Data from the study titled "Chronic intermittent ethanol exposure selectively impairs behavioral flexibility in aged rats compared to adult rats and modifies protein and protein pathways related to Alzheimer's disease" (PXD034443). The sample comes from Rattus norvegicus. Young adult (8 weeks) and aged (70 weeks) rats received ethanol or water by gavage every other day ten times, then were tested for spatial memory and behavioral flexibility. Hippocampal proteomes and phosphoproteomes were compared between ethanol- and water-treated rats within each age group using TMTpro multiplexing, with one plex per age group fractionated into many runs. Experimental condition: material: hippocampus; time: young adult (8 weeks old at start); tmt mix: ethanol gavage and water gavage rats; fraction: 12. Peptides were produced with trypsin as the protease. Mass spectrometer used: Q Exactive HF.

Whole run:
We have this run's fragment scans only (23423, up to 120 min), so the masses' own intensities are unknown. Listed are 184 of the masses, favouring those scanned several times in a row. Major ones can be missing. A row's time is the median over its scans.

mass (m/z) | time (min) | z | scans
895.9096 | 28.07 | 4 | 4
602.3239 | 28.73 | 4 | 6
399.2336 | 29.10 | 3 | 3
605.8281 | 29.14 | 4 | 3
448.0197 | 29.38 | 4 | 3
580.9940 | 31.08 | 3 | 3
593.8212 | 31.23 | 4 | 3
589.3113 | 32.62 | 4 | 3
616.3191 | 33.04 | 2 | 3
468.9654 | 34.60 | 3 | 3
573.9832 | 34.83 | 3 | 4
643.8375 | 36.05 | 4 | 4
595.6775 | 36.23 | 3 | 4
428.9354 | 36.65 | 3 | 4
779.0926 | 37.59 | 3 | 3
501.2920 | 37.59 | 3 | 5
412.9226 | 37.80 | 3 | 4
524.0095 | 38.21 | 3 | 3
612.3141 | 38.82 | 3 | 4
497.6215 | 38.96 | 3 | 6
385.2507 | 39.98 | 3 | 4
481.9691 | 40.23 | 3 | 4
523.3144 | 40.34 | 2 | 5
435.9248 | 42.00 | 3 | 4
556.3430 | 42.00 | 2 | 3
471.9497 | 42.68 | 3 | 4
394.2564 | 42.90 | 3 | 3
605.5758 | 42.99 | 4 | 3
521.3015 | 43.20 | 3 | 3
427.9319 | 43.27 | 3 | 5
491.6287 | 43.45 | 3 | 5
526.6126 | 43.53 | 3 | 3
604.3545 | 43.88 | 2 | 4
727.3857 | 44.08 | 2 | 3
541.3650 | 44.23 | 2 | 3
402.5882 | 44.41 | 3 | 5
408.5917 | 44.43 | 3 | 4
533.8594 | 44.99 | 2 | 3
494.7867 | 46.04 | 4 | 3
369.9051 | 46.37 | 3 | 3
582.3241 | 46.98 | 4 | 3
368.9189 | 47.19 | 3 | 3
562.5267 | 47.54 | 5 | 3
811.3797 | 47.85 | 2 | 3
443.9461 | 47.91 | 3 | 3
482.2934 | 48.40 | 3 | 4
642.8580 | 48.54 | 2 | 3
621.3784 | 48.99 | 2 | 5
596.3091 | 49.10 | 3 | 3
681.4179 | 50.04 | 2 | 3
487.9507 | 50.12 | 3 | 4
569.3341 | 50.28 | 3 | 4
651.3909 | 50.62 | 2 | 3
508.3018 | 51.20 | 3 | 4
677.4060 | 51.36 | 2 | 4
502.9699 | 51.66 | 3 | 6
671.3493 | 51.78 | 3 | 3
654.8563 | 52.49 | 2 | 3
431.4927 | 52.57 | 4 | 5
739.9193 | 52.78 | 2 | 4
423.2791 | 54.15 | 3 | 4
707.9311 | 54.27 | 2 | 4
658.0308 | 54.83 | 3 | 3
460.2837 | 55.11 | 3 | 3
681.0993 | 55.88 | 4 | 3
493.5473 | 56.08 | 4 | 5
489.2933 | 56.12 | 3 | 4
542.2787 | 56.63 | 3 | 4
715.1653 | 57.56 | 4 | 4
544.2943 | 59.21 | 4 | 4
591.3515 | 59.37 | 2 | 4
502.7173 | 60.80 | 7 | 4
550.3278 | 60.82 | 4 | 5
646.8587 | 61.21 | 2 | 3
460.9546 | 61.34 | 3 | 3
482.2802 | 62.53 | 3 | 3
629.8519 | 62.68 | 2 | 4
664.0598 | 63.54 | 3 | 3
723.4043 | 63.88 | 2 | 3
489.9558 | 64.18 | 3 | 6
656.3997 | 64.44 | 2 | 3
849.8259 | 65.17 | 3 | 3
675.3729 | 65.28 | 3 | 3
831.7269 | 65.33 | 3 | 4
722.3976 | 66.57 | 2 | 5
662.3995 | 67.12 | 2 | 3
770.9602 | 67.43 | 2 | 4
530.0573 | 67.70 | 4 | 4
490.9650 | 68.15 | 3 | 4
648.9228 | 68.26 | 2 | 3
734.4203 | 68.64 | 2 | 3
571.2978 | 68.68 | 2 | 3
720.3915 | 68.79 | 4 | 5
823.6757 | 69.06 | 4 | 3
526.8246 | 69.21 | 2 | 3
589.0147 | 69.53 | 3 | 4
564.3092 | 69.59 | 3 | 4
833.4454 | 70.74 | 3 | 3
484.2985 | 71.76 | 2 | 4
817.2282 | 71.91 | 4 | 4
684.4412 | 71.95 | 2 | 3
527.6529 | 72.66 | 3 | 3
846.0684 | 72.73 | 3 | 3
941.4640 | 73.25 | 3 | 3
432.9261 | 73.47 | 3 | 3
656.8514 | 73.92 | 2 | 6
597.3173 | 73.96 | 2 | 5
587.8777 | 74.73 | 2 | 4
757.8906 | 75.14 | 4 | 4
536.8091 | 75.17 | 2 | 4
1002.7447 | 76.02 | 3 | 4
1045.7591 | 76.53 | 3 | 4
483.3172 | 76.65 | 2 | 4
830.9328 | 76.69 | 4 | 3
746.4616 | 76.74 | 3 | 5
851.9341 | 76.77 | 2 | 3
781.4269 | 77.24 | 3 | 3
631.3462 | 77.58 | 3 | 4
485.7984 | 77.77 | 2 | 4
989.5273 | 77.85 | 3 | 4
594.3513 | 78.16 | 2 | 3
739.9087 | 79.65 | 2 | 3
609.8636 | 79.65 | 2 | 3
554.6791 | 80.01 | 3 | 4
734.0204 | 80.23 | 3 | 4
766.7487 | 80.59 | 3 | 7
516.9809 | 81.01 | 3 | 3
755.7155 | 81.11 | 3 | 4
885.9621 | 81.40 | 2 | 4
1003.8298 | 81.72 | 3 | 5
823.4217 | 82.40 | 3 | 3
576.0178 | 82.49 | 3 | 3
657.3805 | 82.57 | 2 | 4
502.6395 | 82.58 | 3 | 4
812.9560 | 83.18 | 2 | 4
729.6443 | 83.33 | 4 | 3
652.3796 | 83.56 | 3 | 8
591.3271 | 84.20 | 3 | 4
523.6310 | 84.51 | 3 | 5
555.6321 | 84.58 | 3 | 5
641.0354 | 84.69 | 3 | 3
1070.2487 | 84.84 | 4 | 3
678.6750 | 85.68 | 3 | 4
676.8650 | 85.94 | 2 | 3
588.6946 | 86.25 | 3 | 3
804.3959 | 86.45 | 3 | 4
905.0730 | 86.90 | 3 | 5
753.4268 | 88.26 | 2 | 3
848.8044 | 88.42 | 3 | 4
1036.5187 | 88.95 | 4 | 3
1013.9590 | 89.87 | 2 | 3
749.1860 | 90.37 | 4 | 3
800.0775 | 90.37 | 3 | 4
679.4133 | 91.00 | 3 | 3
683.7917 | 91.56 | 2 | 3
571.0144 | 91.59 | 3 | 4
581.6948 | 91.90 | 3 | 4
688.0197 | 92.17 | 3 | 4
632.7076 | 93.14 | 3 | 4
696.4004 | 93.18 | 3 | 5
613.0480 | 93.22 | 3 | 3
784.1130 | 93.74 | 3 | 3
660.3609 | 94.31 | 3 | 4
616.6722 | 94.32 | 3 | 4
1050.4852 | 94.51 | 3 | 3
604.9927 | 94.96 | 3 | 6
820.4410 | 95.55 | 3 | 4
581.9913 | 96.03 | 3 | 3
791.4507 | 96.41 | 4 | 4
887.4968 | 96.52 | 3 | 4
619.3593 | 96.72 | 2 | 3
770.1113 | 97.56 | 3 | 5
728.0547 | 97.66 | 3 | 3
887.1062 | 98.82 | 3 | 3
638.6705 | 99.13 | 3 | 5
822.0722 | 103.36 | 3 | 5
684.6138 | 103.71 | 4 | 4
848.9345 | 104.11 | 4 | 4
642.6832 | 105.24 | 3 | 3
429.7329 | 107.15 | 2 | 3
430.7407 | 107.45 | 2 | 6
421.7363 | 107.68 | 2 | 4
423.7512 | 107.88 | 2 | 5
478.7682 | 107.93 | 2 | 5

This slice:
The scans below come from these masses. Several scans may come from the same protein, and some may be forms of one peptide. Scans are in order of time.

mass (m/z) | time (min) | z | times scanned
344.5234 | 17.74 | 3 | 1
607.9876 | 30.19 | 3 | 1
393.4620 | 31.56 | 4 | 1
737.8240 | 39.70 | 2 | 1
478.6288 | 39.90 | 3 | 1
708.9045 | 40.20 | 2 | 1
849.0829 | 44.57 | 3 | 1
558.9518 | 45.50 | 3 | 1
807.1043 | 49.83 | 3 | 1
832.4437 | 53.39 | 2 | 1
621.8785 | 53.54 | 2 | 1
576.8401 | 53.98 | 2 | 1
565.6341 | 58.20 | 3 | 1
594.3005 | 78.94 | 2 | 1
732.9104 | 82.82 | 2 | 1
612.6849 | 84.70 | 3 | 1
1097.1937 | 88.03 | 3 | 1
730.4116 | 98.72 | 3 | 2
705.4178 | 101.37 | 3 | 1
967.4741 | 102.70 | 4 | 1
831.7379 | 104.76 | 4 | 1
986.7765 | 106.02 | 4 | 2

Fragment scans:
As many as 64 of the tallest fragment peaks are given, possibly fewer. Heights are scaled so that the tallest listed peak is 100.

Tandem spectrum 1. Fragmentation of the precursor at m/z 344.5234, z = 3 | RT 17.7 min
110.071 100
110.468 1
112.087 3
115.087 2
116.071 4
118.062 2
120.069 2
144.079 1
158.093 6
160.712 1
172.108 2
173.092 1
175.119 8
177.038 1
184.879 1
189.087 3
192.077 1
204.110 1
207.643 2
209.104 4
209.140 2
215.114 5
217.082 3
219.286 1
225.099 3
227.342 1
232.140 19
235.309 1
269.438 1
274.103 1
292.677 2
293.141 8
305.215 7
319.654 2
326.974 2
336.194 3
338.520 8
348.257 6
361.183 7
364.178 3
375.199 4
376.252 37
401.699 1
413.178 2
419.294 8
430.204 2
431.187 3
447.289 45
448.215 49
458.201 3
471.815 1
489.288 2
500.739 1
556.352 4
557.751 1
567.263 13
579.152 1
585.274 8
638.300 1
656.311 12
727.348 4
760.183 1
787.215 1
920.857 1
Fragment matches:
immonium H: 110.071
immonium R-NH3: 112.087
y_1-NH3: 158.093
y_1: 175.119
int. SE-CO: 189.087
int. AH: 209.104
y_2-NH3: 215.114
int. SE: 217.082
int. HS: 225.099
y_2: 232.140
int. SEG: 274.103
b_3++: 292.677
y_5++: 293.141
cleaved tag: 305.215
y_6-H2O++: 319.654
b_4++: 336.194
prec-H2O+++: 338.520
a_1: 348.257
y_3: 361.183
b_1: 376.252
a_2: 419.294
y_4-H2O: 430.204
y_4-NH3: 431.187
b_2: 447.289
y_4: 448.215
a_3: 556.352
y_5-H2O: 567.263
y_5: 585.274
y_6-H2O: 638.300
y_6: 656.311
Peptide: [+304.2071]-AAHSEGR (prob. 0.99)

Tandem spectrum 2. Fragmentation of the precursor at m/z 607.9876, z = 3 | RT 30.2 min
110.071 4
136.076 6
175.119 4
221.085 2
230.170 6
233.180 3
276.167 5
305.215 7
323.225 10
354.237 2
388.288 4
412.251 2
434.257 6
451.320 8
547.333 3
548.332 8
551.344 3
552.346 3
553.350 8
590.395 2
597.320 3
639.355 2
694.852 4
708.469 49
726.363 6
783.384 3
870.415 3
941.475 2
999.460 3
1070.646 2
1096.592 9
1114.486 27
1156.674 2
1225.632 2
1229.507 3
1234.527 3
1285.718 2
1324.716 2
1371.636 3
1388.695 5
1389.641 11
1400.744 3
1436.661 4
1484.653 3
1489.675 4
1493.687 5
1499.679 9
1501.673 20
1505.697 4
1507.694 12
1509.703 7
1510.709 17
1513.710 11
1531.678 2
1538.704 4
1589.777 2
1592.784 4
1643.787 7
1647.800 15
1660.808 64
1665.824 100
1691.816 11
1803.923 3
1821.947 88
Fragment matches:
immonium Y: 136.076
cleaved tag: 305.215
y_4++: 412.251
b_1: 434.257
y_1: 451.320
y_2-NH3: 590.395
b_2: 597.320
y_9++: 694.852
y_3: 708.469
b_3: 726.363
b_4: 783.384
b_5: 870.415
b_6: 999.460
y_7: 1096.592
b_7: 1114.486
y_8: 1225.632
b_9: 1371.636
y_9: 1388.695
prec: 1821.947
Peptide: [+304.2071]-EYEGSEDTRK[+304.2071] (prob. 0.99)

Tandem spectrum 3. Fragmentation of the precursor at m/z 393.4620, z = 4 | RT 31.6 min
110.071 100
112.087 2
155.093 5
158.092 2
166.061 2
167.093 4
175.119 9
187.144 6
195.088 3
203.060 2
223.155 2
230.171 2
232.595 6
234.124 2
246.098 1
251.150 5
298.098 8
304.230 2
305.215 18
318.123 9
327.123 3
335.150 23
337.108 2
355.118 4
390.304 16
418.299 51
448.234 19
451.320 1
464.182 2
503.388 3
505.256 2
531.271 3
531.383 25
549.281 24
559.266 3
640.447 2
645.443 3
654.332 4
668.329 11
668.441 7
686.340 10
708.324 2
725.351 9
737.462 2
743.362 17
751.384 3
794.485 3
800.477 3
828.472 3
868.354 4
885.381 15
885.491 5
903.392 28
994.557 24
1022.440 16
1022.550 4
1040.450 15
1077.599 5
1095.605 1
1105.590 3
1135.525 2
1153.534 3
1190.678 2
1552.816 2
Fragment matches:
immonium H: 110.071
immonium R-NH3: 112.087
y_1-NH3: 158.092
int. GH-CO: 167.093
y_1: 175.119
int. GH: 195.088
int. LH-CO: 223.155
int. LH: 251.150
int. HC[+57.0215]: 298.098
cleaved tag: 305.215
y_2-NH3: 318.123
y_2: 335.150
int. HC[+57.0215]G: 355.118
a_1: 390.304
b_1: 418.299
y_3: 448.234
a_2: 503.388
y_4-H2O: 531.271
b_2: 531.383
y_4: 549.281
a_3: 640.447
y_5-H2O: 668.329
b_3: 668.441
y_5: 686.340
y_6-H2O: 725.351
y_6: 743.362
a_4: 800.477
b_4: 828.472
y_7-H2O: 885.381
b_5: 885.491
y_7: 903.392
a_6: 994.557
y_8-H2O: 1022.440
b_6: 1022.550
y_8: 1040.450
b_7-H2O: 1105.590
y_9-H2O: 1135.525
y_9: 1153.534
Peptide: [+304.2071]-LLHC[+57.0215]GHTIC[+57.0215]R (prob. 0.99)

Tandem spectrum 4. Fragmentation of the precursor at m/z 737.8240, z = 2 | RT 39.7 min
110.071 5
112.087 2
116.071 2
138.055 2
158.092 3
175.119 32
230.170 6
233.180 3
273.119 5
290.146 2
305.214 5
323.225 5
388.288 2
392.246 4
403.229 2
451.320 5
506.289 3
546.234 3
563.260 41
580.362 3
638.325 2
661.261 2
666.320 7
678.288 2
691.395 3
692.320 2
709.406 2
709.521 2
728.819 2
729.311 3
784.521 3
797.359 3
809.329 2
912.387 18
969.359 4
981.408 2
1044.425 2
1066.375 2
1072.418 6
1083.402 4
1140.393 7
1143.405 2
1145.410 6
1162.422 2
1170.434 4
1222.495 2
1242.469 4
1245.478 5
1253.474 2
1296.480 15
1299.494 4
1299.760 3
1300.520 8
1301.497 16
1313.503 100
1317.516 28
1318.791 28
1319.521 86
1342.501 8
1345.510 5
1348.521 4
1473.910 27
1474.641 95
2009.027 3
Fragment matches:
immonium R-NH3: 112.087
y_1-NH3: 158.092
y_1: 175.119
y_2-NH3: 273.119
y_2: 290.146
cleaved tag: 305.214
b_1: 392.246
y_3: 403.229
b_2: 506.289
y_4-NH3: 546.234
y_4: 563.260
a_3: 638.325
y_5-NH3: 661.261
b_3: 666.320
y_5: 678.288
prec-H2O++: 728.819
prec-NH3++: 729.311
b_4: 797.359
y_6: 809.329
b_5: 912.387
y_7: 969.359
a_6: 1044.425
y_8-NH3: 1066.375
b_6: 1072.418
y_8: 1083.402
b_8: 1300.520
prec: 1474.641
Peptide: [+304.2071]-SNC[+57.0215]MDC[+57.0215]LDR (prob. 0.99)

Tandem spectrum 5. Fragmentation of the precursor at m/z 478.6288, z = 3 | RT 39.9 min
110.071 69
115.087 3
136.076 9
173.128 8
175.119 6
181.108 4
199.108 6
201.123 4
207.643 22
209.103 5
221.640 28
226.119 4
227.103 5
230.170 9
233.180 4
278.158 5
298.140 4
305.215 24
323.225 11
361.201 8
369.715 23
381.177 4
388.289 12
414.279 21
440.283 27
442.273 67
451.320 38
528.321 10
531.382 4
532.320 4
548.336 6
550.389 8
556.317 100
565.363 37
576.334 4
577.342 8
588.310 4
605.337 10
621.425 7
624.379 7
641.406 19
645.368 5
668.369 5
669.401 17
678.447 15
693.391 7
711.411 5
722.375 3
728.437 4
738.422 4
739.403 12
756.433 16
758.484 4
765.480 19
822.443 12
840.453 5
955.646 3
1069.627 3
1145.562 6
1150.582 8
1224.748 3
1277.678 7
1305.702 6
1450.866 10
Fragment matches:
immonium H: 110.071
int. LS-CO: 173.128
int. LS: 201.123
b_1++: 221.640
cleaved tag: 305.215
b_4-H2O++: 369.715
a_1: 414.279
b_1: 442.273
y_1: 451.320
a_2: 528.321
y_2-NH3: 548.336
b_2: 556.317
y_2: 565.363
a_3: 641.406
b_3: 669.401
y_3: 678.447
a_4: 728.437
b_4-H2O: 738.422
b_4-NH3: 739.403
b_4: 756.433
y_4: 765.480
Peptide: [+304.2071]-HNLSLNK[+304.2071] (prob. 0.99)

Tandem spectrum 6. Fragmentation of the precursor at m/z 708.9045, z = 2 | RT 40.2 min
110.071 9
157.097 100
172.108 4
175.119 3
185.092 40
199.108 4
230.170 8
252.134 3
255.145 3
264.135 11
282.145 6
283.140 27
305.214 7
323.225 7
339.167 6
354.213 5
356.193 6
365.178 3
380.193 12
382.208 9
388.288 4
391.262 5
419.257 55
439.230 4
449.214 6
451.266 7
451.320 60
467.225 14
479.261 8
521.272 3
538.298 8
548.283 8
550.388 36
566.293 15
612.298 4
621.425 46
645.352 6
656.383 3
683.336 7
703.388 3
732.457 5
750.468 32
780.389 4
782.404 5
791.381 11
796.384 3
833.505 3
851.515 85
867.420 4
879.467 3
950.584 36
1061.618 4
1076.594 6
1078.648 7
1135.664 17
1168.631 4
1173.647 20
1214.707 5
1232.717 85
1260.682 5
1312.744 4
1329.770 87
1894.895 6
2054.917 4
Fragment matches:
a_2: 157.097
b_2: 185.092
int. PPG: 252.134
b_3-H2O: 264.135
b_3: 282.145
int. PGQ: 283.140
cleaved tag: 305.214
b_4: 339.167
int. PPGQ: 380.193
int. PGQV: 382.208
a_5: 439.230
b_5-H2O: 449.214
y_1: 451.320
b_5: 467.225
int. PPGQV: 479.261
a_6: 538.298
b_6-H2O: 548.283
y_2: 550.388
b_6: 566.293
int. PGQVTE: 612.298
y_3: 621.425
y_10-H2O++: 656.383
y_4-H2O: 732.457
y_4: 750.468
b_8: 796.384
y_5-H2O: 833.505
y_5: 851.515
b_9: 867.420
y_6: 950.584
y_7-NH3: 1061.618
y_7: 1078.648
y_8: 1135.664
y_9-H2O: 1214.707
y_9: 1232.717
y_10-NH3: 1312.744
y_10: 1329.770
Peptide: SPPGQVTEAVK[+304.2071] (prob. 0.99)

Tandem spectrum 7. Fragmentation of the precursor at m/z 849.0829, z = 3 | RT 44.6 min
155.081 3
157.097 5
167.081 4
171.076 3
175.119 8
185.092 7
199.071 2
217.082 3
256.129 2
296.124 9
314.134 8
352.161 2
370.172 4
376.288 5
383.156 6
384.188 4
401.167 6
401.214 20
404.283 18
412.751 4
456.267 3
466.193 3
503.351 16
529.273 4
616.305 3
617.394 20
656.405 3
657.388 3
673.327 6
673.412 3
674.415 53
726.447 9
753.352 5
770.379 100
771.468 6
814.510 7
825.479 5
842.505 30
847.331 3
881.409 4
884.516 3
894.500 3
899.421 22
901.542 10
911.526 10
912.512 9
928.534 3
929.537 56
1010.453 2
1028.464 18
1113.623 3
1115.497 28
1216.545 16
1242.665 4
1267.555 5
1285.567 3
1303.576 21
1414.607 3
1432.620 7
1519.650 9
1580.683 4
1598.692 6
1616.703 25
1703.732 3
Fragment matches:
int. GP: 155.081
int. SP-CO: 157.097
int. SP-H2O: 167.081
y_1: 175.119
int. SP: 185.092
int. SE-H2O: 199.071
int. SE: 217.082
int. PAS: 256.129
int. PSE-H2O: 296.124
int. PSE: 314.134
int. PGSQ: 370.172
a_1: 376.288
y_3-NH3: 384.188
int. SPSE: 401.167
y_3: 401.214
b_1: 404.283
b_2: 503.351
y_4: 529.273
y_5: 616.305
b_3: 617.394
b_4-H2O: 656.405
b_4-NH3: 657.388
y_6: 673.327
b_4: 674.415
y_7-NH3: 753.352
y_7: 770.379
b_5: 771.468
a_6: 814.510
b_6-NH3: 825.479
b_6: 842.505
y_8-H2O: 881.409
y_8: 899.421
a_7: 901.542
b_7-H2O: 911.526
b_7-NH3: 912.512
b_7: 929.537
y_9-H2O: 1010.453
y_9: 1028.464
b_9: 1113.623
y_10: 1115.497
y_11: 1216.545
b_10: 1242.665
y_12-H2O: 1285.567
y_12: 1303.576
y_13-H2O: 1414.607
y_13: 1432.620
y_14: 1519.650
y_15-H2O: 1598.692
y_15: 1616.703
y_16: 1703.732
Peptide: [+304.2071]-VVNGPASPSESTSEEPGSQPER (prob. 0.99)

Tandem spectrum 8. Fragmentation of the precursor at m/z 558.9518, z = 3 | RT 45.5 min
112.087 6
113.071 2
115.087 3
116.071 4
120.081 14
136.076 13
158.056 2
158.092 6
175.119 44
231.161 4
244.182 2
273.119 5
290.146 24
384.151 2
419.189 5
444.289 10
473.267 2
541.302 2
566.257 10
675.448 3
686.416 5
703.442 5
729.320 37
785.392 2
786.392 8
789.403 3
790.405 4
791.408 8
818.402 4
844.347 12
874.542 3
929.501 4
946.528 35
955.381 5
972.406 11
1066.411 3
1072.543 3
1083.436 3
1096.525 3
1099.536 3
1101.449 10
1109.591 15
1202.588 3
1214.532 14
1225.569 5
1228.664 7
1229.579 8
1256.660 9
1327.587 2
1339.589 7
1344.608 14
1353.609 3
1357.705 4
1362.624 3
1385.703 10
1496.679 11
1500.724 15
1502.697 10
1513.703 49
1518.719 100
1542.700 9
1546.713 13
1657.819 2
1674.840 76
Fragment matches:
immonium R-NH3: 112.087
immonium F: 120.081
immonium Y: 136.076
y_1-NH3: 158.092
y_1: 175.119
b_1++: 231.161
y_2-NH3: 273.119
y_2: 290.146
y_3: 419.189
y_4: 566.257
a_3: 675.448
b_3-NH3: 686.416
b_3: 703.442
y_5: 729.320
y_6: 844.347
b_5-NH3: 929.501
b_5: 946.528
y_7-NH3: 955.381
y_7: 972.406
y_8-H2O: 1083.436
y_8: 1101.449
b_6: 1109.591
y_9: 1214.532
a_7: 1228.664
b_7: 1256.660
a_8: 1357.705
b_8: 1385.703
b_9: 1500.724
prec: 1674.840
Peptide: [+304.2071]-RIEQDYFEDR (prob. 0.99)

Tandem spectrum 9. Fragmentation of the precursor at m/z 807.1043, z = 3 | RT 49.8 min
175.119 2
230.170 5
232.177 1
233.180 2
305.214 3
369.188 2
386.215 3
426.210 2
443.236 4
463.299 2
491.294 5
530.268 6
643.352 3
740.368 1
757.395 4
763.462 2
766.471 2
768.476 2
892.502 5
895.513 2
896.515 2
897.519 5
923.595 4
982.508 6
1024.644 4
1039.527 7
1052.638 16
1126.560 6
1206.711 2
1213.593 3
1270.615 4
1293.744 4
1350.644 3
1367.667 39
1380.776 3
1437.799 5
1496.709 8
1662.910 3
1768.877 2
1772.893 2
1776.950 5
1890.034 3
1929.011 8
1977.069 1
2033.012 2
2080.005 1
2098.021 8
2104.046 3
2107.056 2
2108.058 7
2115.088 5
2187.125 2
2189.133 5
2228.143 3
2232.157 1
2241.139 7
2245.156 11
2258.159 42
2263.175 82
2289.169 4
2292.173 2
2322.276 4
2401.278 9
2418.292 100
Fragment matches:
y_1: 175.119
cleaved tag: 305.214
y_4-NH3: 369.188
y_4: 386.215
y_5-NH3: 426.210
y_5: 443.236
a_1: 463.299
b_1: 491.294
y_6: 530.268
y_7: 643.352
y_8-NH3: 740.368
y_8: 757.395
b_2: 923.595
y_10: 982.508
a_3: 1024.644
y_11: 1039.527
b_3: 1052.638
y_12: 1126.560
b_5: 1206.711
y_13: 1213.593
y_14: 1270.615
b_6: 1293.744
y_15-NH3: 1350.644
y_15: 1367.667
b_7: 1380.776
b_8: 1437.799
y_16: 1496.709
b_10: 1662.910
b_11: 1776.950
b_12: 1890.034
y_17: 1929.011
b_13: 1977.069
b_17-NH3: 2228.143
Peptide: [+304.2071]-WK[+304.2071]EPGSSGPQNLSGPGGR (prob. 0.99)

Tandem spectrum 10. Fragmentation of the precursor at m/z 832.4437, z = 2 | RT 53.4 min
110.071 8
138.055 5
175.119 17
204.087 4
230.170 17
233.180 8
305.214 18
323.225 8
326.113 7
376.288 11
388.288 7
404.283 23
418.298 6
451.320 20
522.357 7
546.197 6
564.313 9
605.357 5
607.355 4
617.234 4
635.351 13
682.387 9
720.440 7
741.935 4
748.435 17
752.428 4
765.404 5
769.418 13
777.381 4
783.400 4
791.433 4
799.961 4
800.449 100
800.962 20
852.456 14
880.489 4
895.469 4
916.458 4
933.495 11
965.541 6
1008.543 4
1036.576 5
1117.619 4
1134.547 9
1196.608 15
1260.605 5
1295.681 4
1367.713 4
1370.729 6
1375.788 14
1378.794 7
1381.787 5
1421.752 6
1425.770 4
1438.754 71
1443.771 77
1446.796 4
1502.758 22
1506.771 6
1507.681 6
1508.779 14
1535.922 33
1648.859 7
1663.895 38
Fragment matches:
cleaved tag: 305.214
a_1: 376.288
b_1: 404.283
y_1: 451.320
y_2: 522.357
b_2: 564.313
a_3: 607.355
b_3: 635.351
y_3: 682.387
a_4: 720.440
b_4: 748.435
y_4: 769.418
prec-CH4SO++: 800.449
y_5-CH4SO: 852.456
b_5: 895.469
y_5: 916.458
y_6-CH4SO: 965.541
y_7-CH4SO: 1036.576
y_8-CH4SO: 1196.608
y_8: 1260.605
Peptide: [+304.2071]-VC[+57.0215]ALM[+15.9949]SC[+57.0215]AK[+304.2071] (prob. 0.99)

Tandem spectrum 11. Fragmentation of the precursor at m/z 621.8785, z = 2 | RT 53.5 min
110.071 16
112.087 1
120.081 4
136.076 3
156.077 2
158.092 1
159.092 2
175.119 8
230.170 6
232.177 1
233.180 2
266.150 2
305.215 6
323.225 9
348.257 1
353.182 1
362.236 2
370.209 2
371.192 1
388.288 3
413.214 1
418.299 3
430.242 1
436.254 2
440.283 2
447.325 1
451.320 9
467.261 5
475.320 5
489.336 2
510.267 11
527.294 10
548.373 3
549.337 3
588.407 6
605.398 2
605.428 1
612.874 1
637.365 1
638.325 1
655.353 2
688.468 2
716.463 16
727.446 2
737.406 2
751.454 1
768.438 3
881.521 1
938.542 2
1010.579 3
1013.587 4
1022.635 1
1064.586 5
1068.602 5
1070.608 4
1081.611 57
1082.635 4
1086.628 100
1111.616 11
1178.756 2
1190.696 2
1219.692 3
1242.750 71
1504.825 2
Fragment matches:
immonium R-NH3: 112.087
y_1-NH3: 158.092
y_1: 175.119
cleaved tag: 305.215
b_1: 362.236
y_4-NH3: 413.214
y_4: 430.242
a_2: 447.325
b_2: 475.320
y_5-NH3: 510.267
y_5: 527.294
b_3: 588.407
prec-H2O++: 612.874
y_6-NH3: 638.325
y_6: 655.353
a_4: 688.468
b_4: 716.463
y_7: 768.438
y_8: 881.521
prec: 1242.750
Peptide: [+304.2071]-GLLQPPASR (prob. 0.99)

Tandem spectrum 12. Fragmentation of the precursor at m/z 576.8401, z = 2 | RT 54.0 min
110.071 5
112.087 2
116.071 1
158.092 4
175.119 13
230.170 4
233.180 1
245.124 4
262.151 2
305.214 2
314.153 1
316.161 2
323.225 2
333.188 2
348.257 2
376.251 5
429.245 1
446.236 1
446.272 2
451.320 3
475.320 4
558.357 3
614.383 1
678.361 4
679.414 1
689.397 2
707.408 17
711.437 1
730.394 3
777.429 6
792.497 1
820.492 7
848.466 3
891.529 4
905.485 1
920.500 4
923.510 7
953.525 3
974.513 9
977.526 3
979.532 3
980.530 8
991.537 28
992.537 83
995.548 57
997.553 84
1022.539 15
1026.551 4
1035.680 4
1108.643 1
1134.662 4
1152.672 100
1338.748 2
Fragment matches:
immonium R-NH3: 112.087
y_1-NH3: 158.092
y_1: 175.119
y_2-NH3: 245.124
y_2: 262.151
cleaved tag: 305.214
y_3-NH3: 316.161
y_3: 333.188
a_1: 348.257
b_1: 376.251
y_4-NH3: 429.245
y_4: 446.272
b_2: 475.320
b_3-H2O: 558.357
y_6: 678.361
a_4: 679.414
b_4-H2O: 689.397
b_4: 707.408
y_7: 777.429
a_5: 792.497
b_5: 820.492
b_6: 891.529
prec: 1152.672
Peptide: [+304.2071]-AVTMLASR (prob. 0.99)

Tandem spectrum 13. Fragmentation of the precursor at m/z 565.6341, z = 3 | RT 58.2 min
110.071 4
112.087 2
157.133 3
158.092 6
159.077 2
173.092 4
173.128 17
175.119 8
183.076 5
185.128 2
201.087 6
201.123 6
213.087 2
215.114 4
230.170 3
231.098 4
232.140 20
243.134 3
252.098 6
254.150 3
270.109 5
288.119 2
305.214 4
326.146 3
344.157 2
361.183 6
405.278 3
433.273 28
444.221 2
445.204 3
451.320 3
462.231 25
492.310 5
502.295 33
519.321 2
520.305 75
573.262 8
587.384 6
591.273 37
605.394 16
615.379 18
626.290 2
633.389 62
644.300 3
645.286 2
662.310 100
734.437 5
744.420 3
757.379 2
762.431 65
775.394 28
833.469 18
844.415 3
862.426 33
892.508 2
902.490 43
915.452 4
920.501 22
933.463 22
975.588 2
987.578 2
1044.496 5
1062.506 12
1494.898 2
Fragment matches:
immonium R-NH3: 112.087
int. LA-CO: 157.133
y_1-NH3: 158.092
int. AS: 159.077
int. EA-CO: 173.092
int. SL-CO: 173.128
y_1: 175.119
int. EA-H2O: 183.076
int. LA: 185.128
int. EA: 201.087
int. SL: 201.123
int. ET-H2O: 213.087
y_2-NH3: 215.114
int. ET: 231.098
y_2: 232.140
int. LE: 243.134
int. EAS-H2O: 270.109
int. EAS: 288.119
cleaved tag: 305.214
y_3-NH3: 344.157
y_3: 361.183
a_1: 405.278
b_1: 433.273
y_4-H2O: 444.221
y_4-NH3: 445.204
y_4: 462.231
a_2: 492.310
b_2-H2O: 502.295
b_2: 520.305
y_5-H2O: 573.262
y_5: 591.273
a_3: 605.394
b_3-H2O: 615.379
b_3: 633.389
y_6-H2O: 644.300
y_6-NH3: 645.286
y_6: 662.310
a_4: 734.437
b_4-H2O: 744.420
y_7-H2O: 757.379
b_4: 762.431
y_7: 775.394
b_5: 833.469
y_8-H2O: 844.415
y_8: 862.426
a_6: 892.508
b_6-H2O: 902.490
y_9-H2O: 915.452
b_6: 920.501
y_9: 933.463
y_10-H2O: 1044.496
y_10: 1062.506
Peptide: [+304.2071]-QSLEASLAETEGR (prob. 0.99)

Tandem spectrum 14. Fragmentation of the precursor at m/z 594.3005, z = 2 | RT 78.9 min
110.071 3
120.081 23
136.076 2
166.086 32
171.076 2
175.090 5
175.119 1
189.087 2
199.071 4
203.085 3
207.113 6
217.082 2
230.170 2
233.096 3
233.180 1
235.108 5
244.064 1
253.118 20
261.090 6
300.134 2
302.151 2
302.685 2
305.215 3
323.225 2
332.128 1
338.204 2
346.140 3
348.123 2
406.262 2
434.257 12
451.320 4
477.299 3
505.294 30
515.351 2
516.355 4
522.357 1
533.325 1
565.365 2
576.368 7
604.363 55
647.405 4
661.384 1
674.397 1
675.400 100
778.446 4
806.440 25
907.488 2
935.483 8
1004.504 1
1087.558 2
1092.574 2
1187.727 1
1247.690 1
Fragment matches:
immonium F: 120.081
y_1: 166.086
int. AM-CO: 175.090
int. ES-CO: 189.087
int. ES-H2O: 199.071
int. AM: 203.085
int. ES: 217.082
int. ME-CO: 233.096
y_2-H2O: 235.108
y_2: 253.118
int. ME: 261.090
int. VAM: 302.151
cleaved tag: 305.215
int. AME: 332.128
int. MES: 348.123
a_1: 406.262
b_1: 434.257
a_2: 477.299
b_2: 505.294
a_3: 576.368
b_3: 604.363
a_4: 647.405
b_4: 675.400
a_5: 778.446
b_5: 806.440
a_6: 907.488
b_6: 935.483
b_7-H2O: 1004.504
Peptide: [+304.2071]-EAVAMESF (prob. 0.99)

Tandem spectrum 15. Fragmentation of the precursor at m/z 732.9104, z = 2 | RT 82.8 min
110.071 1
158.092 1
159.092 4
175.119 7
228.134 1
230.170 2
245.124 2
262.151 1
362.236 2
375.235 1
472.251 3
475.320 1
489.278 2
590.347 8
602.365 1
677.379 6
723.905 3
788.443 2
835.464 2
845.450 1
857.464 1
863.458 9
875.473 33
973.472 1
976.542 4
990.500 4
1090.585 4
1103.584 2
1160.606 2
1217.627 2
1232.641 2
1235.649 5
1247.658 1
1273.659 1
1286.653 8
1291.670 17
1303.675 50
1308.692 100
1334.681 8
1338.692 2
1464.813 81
Fragment matches:
y_1-NH3: 158.092
immonium W: 159.092
y_1: 175.119
y_2-NH3: 245.124
y_2: 262.151
b_1: 362.236
y_3: 375.235
y_4-NH3: 472.251
b_2: 475.320
y_4: 489.278
b_3: 590.347
y_5: 602.365
b_4: 677.379
prec-H2O++: 723.905
y_6: 788.443
a_5: 835.464
b_5-H2O: 845.450
y_7-H2O: 857.464
b_5: 863.458
y_7: 875.473
y_8-NH3: 973.472
b_6: 976.542
y_8: 990.500
b_7: 1090.585
y_9: 1103.584
prec: 1464.813
Peptide: [+304.2071]-GIDSWINLSR (prob. 0.99)

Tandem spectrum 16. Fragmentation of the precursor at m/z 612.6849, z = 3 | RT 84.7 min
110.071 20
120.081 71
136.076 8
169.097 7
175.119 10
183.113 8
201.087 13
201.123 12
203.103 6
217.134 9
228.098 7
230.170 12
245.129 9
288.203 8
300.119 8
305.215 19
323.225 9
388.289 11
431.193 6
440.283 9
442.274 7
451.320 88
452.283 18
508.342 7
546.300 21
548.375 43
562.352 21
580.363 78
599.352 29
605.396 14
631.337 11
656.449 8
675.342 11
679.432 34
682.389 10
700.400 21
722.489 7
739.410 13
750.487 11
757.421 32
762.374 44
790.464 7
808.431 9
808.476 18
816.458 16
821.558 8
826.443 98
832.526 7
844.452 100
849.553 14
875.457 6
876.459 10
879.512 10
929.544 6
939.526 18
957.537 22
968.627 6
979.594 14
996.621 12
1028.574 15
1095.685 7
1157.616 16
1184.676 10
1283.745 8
Fragment matches:
immonium F: 120.081
int. SL-H2O: 183.113
int. AE: 201.087
int. SL: 201.123
cleaved tag: 305.215
y_1: 451.320
b_1: 452.283
y_2-H2O: 562.352
y_2: 580.363
b_2: 599.352
y_3: 679.432
b_3-H2O: 682.389
b_3: 700.400
b_4-H2O: 739.410
b_4: 757.421
y_4-H2O: 790.464
y_4: 808.476
a_5: 816.458
b_5-H2O: 826.443
b_5: 844.452
y_5: 879.512
a_6: 929.544
b_6-H2O: 939.526
b_6: 957.537
b_7: 1028.574
b_8: 1157.616
Peptide: [+304.2071]-FFTGSLAEVEK[+304.2071] (prob. 0.99)

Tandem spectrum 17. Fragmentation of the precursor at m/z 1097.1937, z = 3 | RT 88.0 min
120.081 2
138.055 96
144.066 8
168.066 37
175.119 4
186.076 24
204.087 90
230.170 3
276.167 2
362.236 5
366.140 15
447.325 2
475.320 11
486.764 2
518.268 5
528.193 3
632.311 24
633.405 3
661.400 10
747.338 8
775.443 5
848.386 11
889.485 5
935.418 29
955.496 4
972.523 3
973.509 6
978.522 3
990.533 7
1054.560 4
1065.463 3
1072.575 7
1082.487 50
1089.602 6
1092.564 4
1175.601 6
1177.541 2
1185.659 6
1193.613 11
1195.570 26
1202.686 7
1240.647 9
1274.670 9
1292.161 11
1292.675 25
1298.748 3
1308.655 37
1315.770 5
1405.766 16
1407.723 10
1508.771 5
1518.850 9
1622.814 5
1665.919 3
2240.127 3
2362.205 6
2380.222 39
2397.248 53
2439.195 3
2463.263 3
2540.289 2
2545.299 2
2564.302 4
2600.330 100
Fragment matches:
immonium F: 120.081
oxonium HexNAc fragment: 138.055
oxonium HexNAc fragment: 144.066
oxonium HexNAc-2H2O: 168.066
y_1: 175.119
oxonium HexNAc-H2O: 186.076
oxonium HexNAc: 204.087
y_2: 276.167
b_1: 362.236
oxonium HexHexNAc: 366.140
a_2: 447.325
b_2: 475.320
y_5: 518.268
oxonium Hex2HexNAc: 528.193
y_6: 632.311
a_3: 633.405
b_3: 661.400
y_7: 747.338
b_4: 775.443
y_8: 848.386
b_5: 889.485
y_9: 935.418
b_6-H2O: 972.523
b_6-NH3: 973.509
b_6: 990.533
y_10-NH3: 1065.463
b_7-NH3: 1072.575
y_10: 1082.487
b_7: 1089.602
b_8-NH3: 1185.659
y_11: 1195.570
b_8: 1202.686
b_9-NH3: 1298.748
y_12: 1308.655
b_9: 1315.770
y_13: 1407.723
y_14: 1508.771
y_15: 1622.814
Y0: 2397.248
Y1: 2600.330
Peptide: [+304.2071]-GLWN[+892.3172]NTVLIFSTDNGGQTR (prob. 0.90)

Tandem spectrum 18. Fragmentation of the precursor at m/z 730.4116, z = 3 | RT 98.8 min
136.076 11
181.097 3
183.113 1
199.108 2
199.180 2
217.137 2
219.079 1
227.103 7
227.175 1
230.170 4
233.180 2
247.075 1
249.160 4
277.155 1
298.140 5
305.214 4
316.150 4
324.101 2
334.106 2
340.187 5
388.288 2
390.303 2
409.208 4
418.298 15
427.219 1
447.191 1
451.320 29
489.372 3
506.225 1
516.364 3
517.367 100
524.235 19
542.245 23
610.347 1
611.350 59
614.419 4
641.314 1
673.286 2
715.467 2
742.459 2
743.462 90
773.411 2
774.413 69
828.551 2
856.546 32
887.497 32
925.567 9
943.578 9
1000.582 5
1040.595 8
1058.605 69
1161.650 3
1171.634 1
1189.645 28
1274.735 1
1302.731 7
Fragment matches:
immonium Y: 136.076
int. PE-CO: 199.108
int. II-CO: 199.180
int. DM-CO: 219.079
int. PE: 227.103
int. II: 227.175
int. DM: 247.075
int. IY-CO: 249.160
int. IY: 277.155
int. LSD-H2O: 298.140
cleaved tag: 305.214
int. LSD: 316.150
int. YC[+57.0215]: 324.101
int. SDM: 334.106
int. PEL: 340.187
a_1: 390.303
b_1: 418.298
int. PELS: 427.219
int. LSDM: 447.191
y_1: 451.320
a_2: 489.372
b_2: 517.367
int. PELSD: 542.245
y_2: 611.350
b_3: 614.419
int. PELSDM: 673.286
a_4: 715.467
b_4: 743.462
y_3: 774.413
a_5: 828.551
b_5: 856.546
y_4: 887.497
b_6-H2O: 925.567
b_6: 943.578
y_5: 1000.582
b_7-H2O: 1040.595
b_7: 1058.605
a_8: 1161.650
b_8-H2O: 1171.634
b_8: 1189.645
a_9: 1274.735
b_9: 1302.731
Peptide: [+304.2071]-LVPELSDMIIYC[+57.0215]K[+304.2071] (prob. 0.99)

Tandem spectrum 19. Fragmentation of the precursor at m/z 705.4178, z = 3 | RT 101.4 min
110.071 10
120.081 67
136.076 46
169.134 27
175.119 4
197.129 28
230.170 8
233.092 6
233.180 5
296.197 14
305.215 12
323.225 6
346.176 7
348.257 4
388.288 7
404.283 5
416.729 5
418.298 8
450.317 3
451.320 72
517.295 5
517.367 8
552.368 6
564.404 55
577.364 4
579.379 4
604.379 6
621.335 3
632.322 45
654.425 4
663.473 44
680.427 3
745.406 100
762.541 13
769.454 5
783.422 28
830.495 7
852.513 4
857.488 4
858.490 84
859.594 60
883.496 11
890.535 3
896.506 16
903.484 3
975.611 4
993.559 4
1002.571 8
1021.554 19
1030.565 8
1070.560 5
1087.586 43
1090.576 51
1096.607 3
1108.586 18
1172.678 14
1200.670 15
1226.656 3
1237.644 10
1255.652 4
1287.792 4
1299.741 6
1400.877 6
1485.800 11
Fragment matches:
immonium F: 120.081
immonium Y: 136.076
int. PV-CO: 169.134
int. PV: 197.129
int. PVV: 296.197
cleaved tag: 305.215
y_1: 451.320
b_2: 517.295
y_2: 564.404
b_3: 632.322
y_3: 663.473
b_4: 745.406
y_4: 762.541
a_5: 830.495
b_5: 858.490
y_5: 859.594
a_6: 993.559
b_6: 1021.554
b_7-H2O: 1090.576
b_7: 1108.586
b_8-H2O: 1237.644
b_8: 1255.652
Peptide: [+304.2071]-PDDLLYSFPVVIK[+304.2071] (prob. 0.99)

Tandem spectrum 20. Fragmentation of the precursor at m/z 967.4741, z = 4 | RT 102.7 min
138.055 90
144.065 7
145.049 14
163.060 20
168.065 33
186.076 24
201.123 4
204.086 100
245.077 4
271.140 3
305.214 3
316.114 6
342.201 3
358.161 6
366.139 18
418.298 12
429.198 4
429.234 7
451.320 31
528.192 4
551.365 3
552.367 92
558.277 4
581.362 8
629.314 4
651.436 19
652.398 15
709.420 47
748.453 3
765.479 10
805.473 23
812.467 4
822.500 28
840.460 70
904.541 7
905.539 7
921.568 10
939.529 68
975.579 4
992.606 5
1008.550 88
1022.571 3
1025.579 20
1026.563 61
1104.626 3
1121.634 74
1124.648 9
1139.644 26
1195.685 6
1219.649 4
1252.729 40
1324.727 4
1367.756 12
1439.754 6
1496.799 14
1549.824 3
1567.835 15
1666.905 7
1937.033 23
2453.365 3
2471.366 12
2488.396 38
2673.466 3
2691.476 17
Fragment matches:
oxonium HexNAc fragment: 138.055
oxonium HexNAc fragment: 144.065
oxonium HexNAc-2H2O: 168.065
oxonium HexNAc-H2O: 186.076
int. SL: 201.123
oxonium HexNAc: 204.086
int. DE: 245.077
int. VGN: 271.140
cleaved tag: 305.214
int. DEA: 316.114
int. LLD: 342.201
int. LDE: 358.161
oxonium HexHexNAc: 366.139
b_1: 418.298
int. LDEA: 429.198
int. SLLD: 429.234
y_1: 451.320
oxonium Hex2HexNAc: 528.192
y_2: 552.367
b_2: 581.362
y_3: 651.436
b_3: 652.398
b_4: 709.420
y_4-NH3: 748.453
y_4: 765.479
y_5-NH3: 805.473
a_5: 812.467
y_5: 822.500
b_5: 840.460
y_6-NH3: 904.541
y_6-NH3 iso1: 905.539
y_6: 921.568
b_6: 939.529
y_7-NH3: 975.579
y_7: 992.606
b_7-H2O: 1008.550
b_7: 1026.563
y_8-NH3: 1104.626
b_8: 1139.644
y_9-NH3: 1219.649
b_9: 1252.729
b_10: 1367.756
b_11: 1496.799
b_12-H2O: 1549.824
b_12: 1567.835
b_13: 1666.905
b_16: 1937.033
Y0: 2488.396
Y1: 2691.476
Peptide: [+304.2071]-IYAGMVSLLDEAVGN[+1378.4757]VTK[+304.2071] (prob. 0.90)

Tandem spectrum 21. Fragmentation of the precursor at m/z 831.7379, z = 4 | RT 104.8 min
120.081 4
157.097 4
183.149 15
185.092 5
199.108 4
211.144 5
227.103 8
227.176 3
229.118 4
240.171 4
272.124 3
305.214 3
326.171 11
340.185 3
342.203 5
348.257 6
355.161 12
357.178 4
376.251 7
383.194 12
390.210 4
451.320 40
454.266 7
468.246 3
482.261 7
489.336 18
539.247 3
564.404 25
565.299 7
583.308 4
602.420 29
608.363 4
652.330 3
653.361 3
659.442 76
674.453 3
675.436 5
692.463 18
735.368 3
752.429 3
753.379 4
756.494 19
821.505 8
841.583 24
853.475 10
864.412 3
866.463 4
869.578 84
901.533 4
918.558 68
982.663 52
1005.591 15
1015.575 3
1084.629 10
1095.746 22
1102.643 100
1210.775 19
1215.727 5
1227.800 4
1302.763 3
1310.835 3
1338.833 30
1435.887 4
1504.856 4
Fragment matches:
int. GV: 157.097
int. PI-CO: 183.149
int. PS: 185.092
int. PE-CO: 199.108
int. PI: 211.144
int. PE: 227.103
int. IL: 227.176
int. LD: 229.118
int. DGV: 272.124
cleaved tag: 305.214
int. PLD: 326.171
int. LLD: 342.203
a_1: 348.257
int. PEQ: 355.161
int. LDQ: 357.178
b_1: 376.251
int. PLDG: 383.194
y_1: 451.320
int. PEQL: 468.246
int. PLDGV: 482.261
b_2: 489.336
int. PSPEQ: 539.247
y_2: 564.404
int. PLDGVT: 583.308
b_3: 602.420
y_8++: 608.363
int. PSPEQL: 652.330
b_4: 659.442
y_3-H2O: 674.453
y_3-NH3: 675.436
y_3: 692.463
b_5: 756.494
y_4: 821.505
a_6: 841.583
b_6: 869.578
y_5-NH3: 901.533
y_5: 918.558
b_7: 982.663
y_6: 1005.591
y_7-H2O: 1084.629
b_8: 1095.746
y_7: 1102.643
b_9: 1210.775
y_8: 1215.727
y_9: 1302.763
a_10: 1310.835
b_10: 1338.833
b_11: 1435.887
y_11: 1504.856
Peptide: [+304.2071]-AILGPILLDQPLDGVTTSLPSPEQLK[+304.2071] (prob. 0.99)

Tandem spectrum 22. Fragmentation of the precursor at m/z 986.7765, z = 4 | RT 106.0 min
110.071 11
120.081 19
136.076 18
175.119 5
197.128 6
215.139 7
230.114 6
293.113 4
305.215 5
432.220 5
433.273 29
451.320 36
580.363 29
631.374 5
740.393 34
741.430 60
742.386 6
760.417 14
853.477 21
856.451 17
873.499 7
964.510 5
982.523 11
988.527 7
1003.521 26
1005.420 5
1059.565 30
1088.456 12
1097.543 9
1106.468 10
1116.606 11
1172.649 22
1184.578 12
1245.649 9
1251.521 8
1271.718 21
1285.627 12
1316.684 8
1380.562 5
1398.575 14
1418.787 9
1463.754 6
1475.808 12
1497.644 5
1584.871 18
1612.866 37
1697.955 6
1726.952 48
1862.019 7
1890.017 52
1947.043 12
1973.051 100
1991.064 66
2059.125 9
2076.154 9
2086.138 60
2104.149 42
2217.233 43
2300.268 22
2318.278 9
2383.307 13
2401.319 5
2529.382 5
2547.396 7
Fragment matches:
immonium H: 110.071
immonium F: 120.081
immonium Y: 136.076
int. TI-H2O: 197.128
int. TI: 215.139
int. TQ: 230.114
cleaved tag: 305.215
b_1: 433.273
y_1: 451.320
y_2: 580.363
b_3: 631.374
y_3: 740.393
b_4: 760.417
y_4: 853.477
b_5: 873.499
y_5-H2O: 964.510
y_5: 982.523
b_6: 988.527
b_7: 1059.565
y_6: 1097.543
b_8: 1172.649
y_7: 1184.578
b_9: 1271.718
y_8: 1285.627
b_10: 1418.787
b_11: 1475.808
a_12: 1584.871
b_12: 1612.866
b_15-NH3: 1973.051
b_18-NH3: 2300.268
b_19-NH3: 2401.319
Peptide: [+304.2071]-QPTELDALVFGHLYTILTTQLTSDELC[+57.0215]EK[+304.2071] (prob. 0.99)

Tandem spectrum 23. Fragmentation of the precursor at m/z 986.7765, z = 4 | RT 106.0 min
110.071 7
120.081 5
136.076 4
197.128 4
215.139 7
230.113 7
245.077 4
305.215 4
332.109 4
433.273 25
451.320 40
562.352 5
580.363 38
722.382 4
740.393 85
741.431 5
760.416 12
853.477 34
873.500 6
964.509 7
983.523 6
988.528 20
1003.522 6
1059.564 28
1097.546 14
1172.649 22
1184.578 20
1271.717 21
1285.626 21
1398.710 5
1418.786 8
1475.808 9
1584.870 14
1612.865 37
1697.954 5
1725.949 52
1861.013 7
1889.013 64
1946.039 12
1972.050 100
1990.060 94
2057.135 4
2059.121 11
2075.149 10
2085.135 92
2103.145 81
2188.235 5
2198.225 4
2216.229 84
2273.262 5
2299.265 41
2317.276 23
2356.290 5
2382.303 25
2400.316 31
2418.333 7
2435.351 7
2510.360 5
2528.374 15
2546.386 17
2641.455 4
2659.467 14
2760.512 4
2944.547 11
The same precursor as scan 22 and at about the same time. The peaks in common include scan 22's b_12, y_1, y_2, y_3, y_4, y_6, y_7 and y_8.
Fragment matches:
immonium H: 110.071
immonium F: 120.081
immonium Y: 136.076
int. TI-H2O: 197.128
int. TI: 215.139
int. TQ: 230.113
int. DE: 245.077
cleaved tag: 305.215
int. SDE: 332.109
b_1: 433.273
y_1: 451.320
y_2-H2O: 562.352
y_2: 580.363
y_3-H2O: 722.382
y_3: 740.393
b_4: 760.416
y_4: 853.477
b_5: 873.500
y_5-H2O: 964.509
b_6: 988.528
b_7: 1059.564
y_6: 1097.546
b_8: 1172.649
y_7: 1184.578
b_9: 1271.717
y_8: 1285.626
y_9: 1398.710
b_10: 1418.786
b_11: 1475.808
a_12: 1584.870
b_12: 1612.865
a_13: 1697.954
b_13: 1725.949
a_14: 1861.013
b_14: 1889.013
b_15-H2O: 1972.050
b_15: 1990.060
a_16: 2075.149
b_16-H2O: 2085.135
b_16: 2103.145
a_17: 2188.235
b_17-H2O: 2198.225
b_17: 2216.229
b_18-H2O: 2299.265
b_18: 2317.276
b_19-H2O: 2400.316
b_19: 2418.333
b_20-H2O: 2528.374
b_20: 2546.386
b_21-H2O: 2641.455
b_21: 2659.467
b_22: 2760.512
b_24-H2O: 2944.547
Peptide: [+304.2071]-QPTELDALVFGHLYTILTTQLTSDELC[+57.0215]EK[+304.2071] (prob. 0.99)

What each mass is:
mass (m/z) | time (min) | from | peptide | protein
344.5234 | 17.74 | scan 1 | [+304.2071]-AAHSEGR | Cct2
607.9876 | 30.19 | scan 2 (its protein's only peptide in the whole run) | [+304.2071]-EYEGSEDTRK[+304.2071] | Amot (rests on one peptide)
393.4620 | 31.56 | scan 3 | [+304.2071]-LLHC[+57.0215]GHTIC[+57.0215]R | Trim32
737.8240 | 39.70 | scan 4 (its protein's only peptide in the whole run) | [+304.2071]-SNC[+57.0215]MDC[+57.0215]LDR | Sacm1l (rests on one peptide)
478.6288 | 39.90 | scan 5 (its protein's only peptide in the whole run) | [+304.2071]-HNLSLNK[+304.2071] | Foxg1 (or a close relative) (rests on one peptide)
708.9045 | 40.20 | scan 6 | SPPGQVTEAVK[+304.2071] | Akr1b1
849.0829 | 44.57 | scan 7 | [+304.2071]-VVNGPASPSESTSEEPGSQPER | Kndc1
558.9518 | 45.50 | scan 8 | [+304.2071]-RIEQDYFEDR | Mtx2
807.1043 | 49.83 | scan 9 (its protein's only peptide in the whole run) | [+304.2071]-WK[+304.2071]EPGSSGPQNLSGPGGR | Smg9 (rests on one peptide)
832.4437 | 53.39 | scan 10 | [+304.2071]-VC[+57.0215]ALM[+15.9949]SC[+57.0215]AK[+304.2071] | Akr1b1
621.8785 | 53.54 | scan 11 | [+304.2071]-GLLQPPASR | Kndc1
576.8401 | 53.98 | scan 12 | [+304.2071]-AVTMLASR | Cct2
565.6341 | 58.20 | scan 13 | [+304.2071]-QSLEASLAETEGR | KRT10 of Homo sapiens (or a close relative), a contaminant
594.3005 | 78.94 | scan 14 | [+304.2071]-EAVAMESF | Cct2
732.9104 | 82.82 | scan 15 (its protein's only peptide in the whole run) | [+304.2071]-GIDSWINLSR | Rasal1 (rests on one peptide)
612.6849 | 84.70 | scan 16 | [+304.2071]-FFTGSLAEVEK[+304.2071] | Trim32
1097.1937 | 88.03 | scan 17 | [+304.2071]-GLWN[+892.3172]NTVLIFSTDNGGQTR | Arsb
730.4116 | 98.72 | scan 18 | [+304.2071]-LVPELSDMIIYC[+57.0215]K[+304.2071] | Plcd1
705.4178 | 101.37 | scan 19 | [+304.2071]-PDDLLYSFPVVIK[+304.2071] | Mdh1
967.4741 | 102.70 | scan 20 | [+304.2071]-IYAGMVSLLDEAVGN[+1378.4757]VTK[+304.2071] | Arsb
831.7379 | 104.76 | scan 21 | [+304.2071]-AILGPILLDQPLDGVTTSLPSPEQLK[+304.2071] | Plcd1
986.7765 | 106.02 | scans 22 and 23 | [+304.2071]-QPTELDALVFGHLYTILTTQLTSDELC[+57.0215]EK[+304.2071] | Mtx2

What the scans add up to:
- Scans 1, 12 and 14: 3 peptides of T-complex protein 1 subunit beta (Cct2, Q5XIM9). These scans cover residues 420-427, 432-439 and 467-473 of its 535 residues.
- Scans 3 and 16: 2 peptides of E3 ubiquitin-protein ligase TRIM32 (Trim32, Q66H79). These scans cover residues 37-46 and 206-216 of its 655 residues.
- Scans 6 and 10: 2 peptides of Aldo-keto reductase family 1 member B1 (Akr1b1, P07943). These scans cover residues 23-33 and 298-306 of its 316 residues.
- Scans 7 and 11: 2 peptides of Kinase non-catalytic C-lobe domain-containing protein 1 (Kndc1, D4A8Q2). These scans cover residues 245-253 and 945-966 of its 1742 residues.
- Scans 8, 22 and 23: 2 peptides of Metaxin-2 (Mtx2, F7FAZ7). These scans cover residues 207-235 and 248-257 of its 263 residues.
- Scans 17 and 20: 2 peptides of Arylsulfatase B (Arsb, P50430). These scans cover residues 260-277 and 283-301 of its 528 residues.
- Scans 18 and 21: 2 peptides of 1-phosphatidylinositol 4,5-bisphosphate phosphodiesterase delta-1 (Plcd1, P10688). These scans cover residues 407-432 and 488-500 of its 756 residues.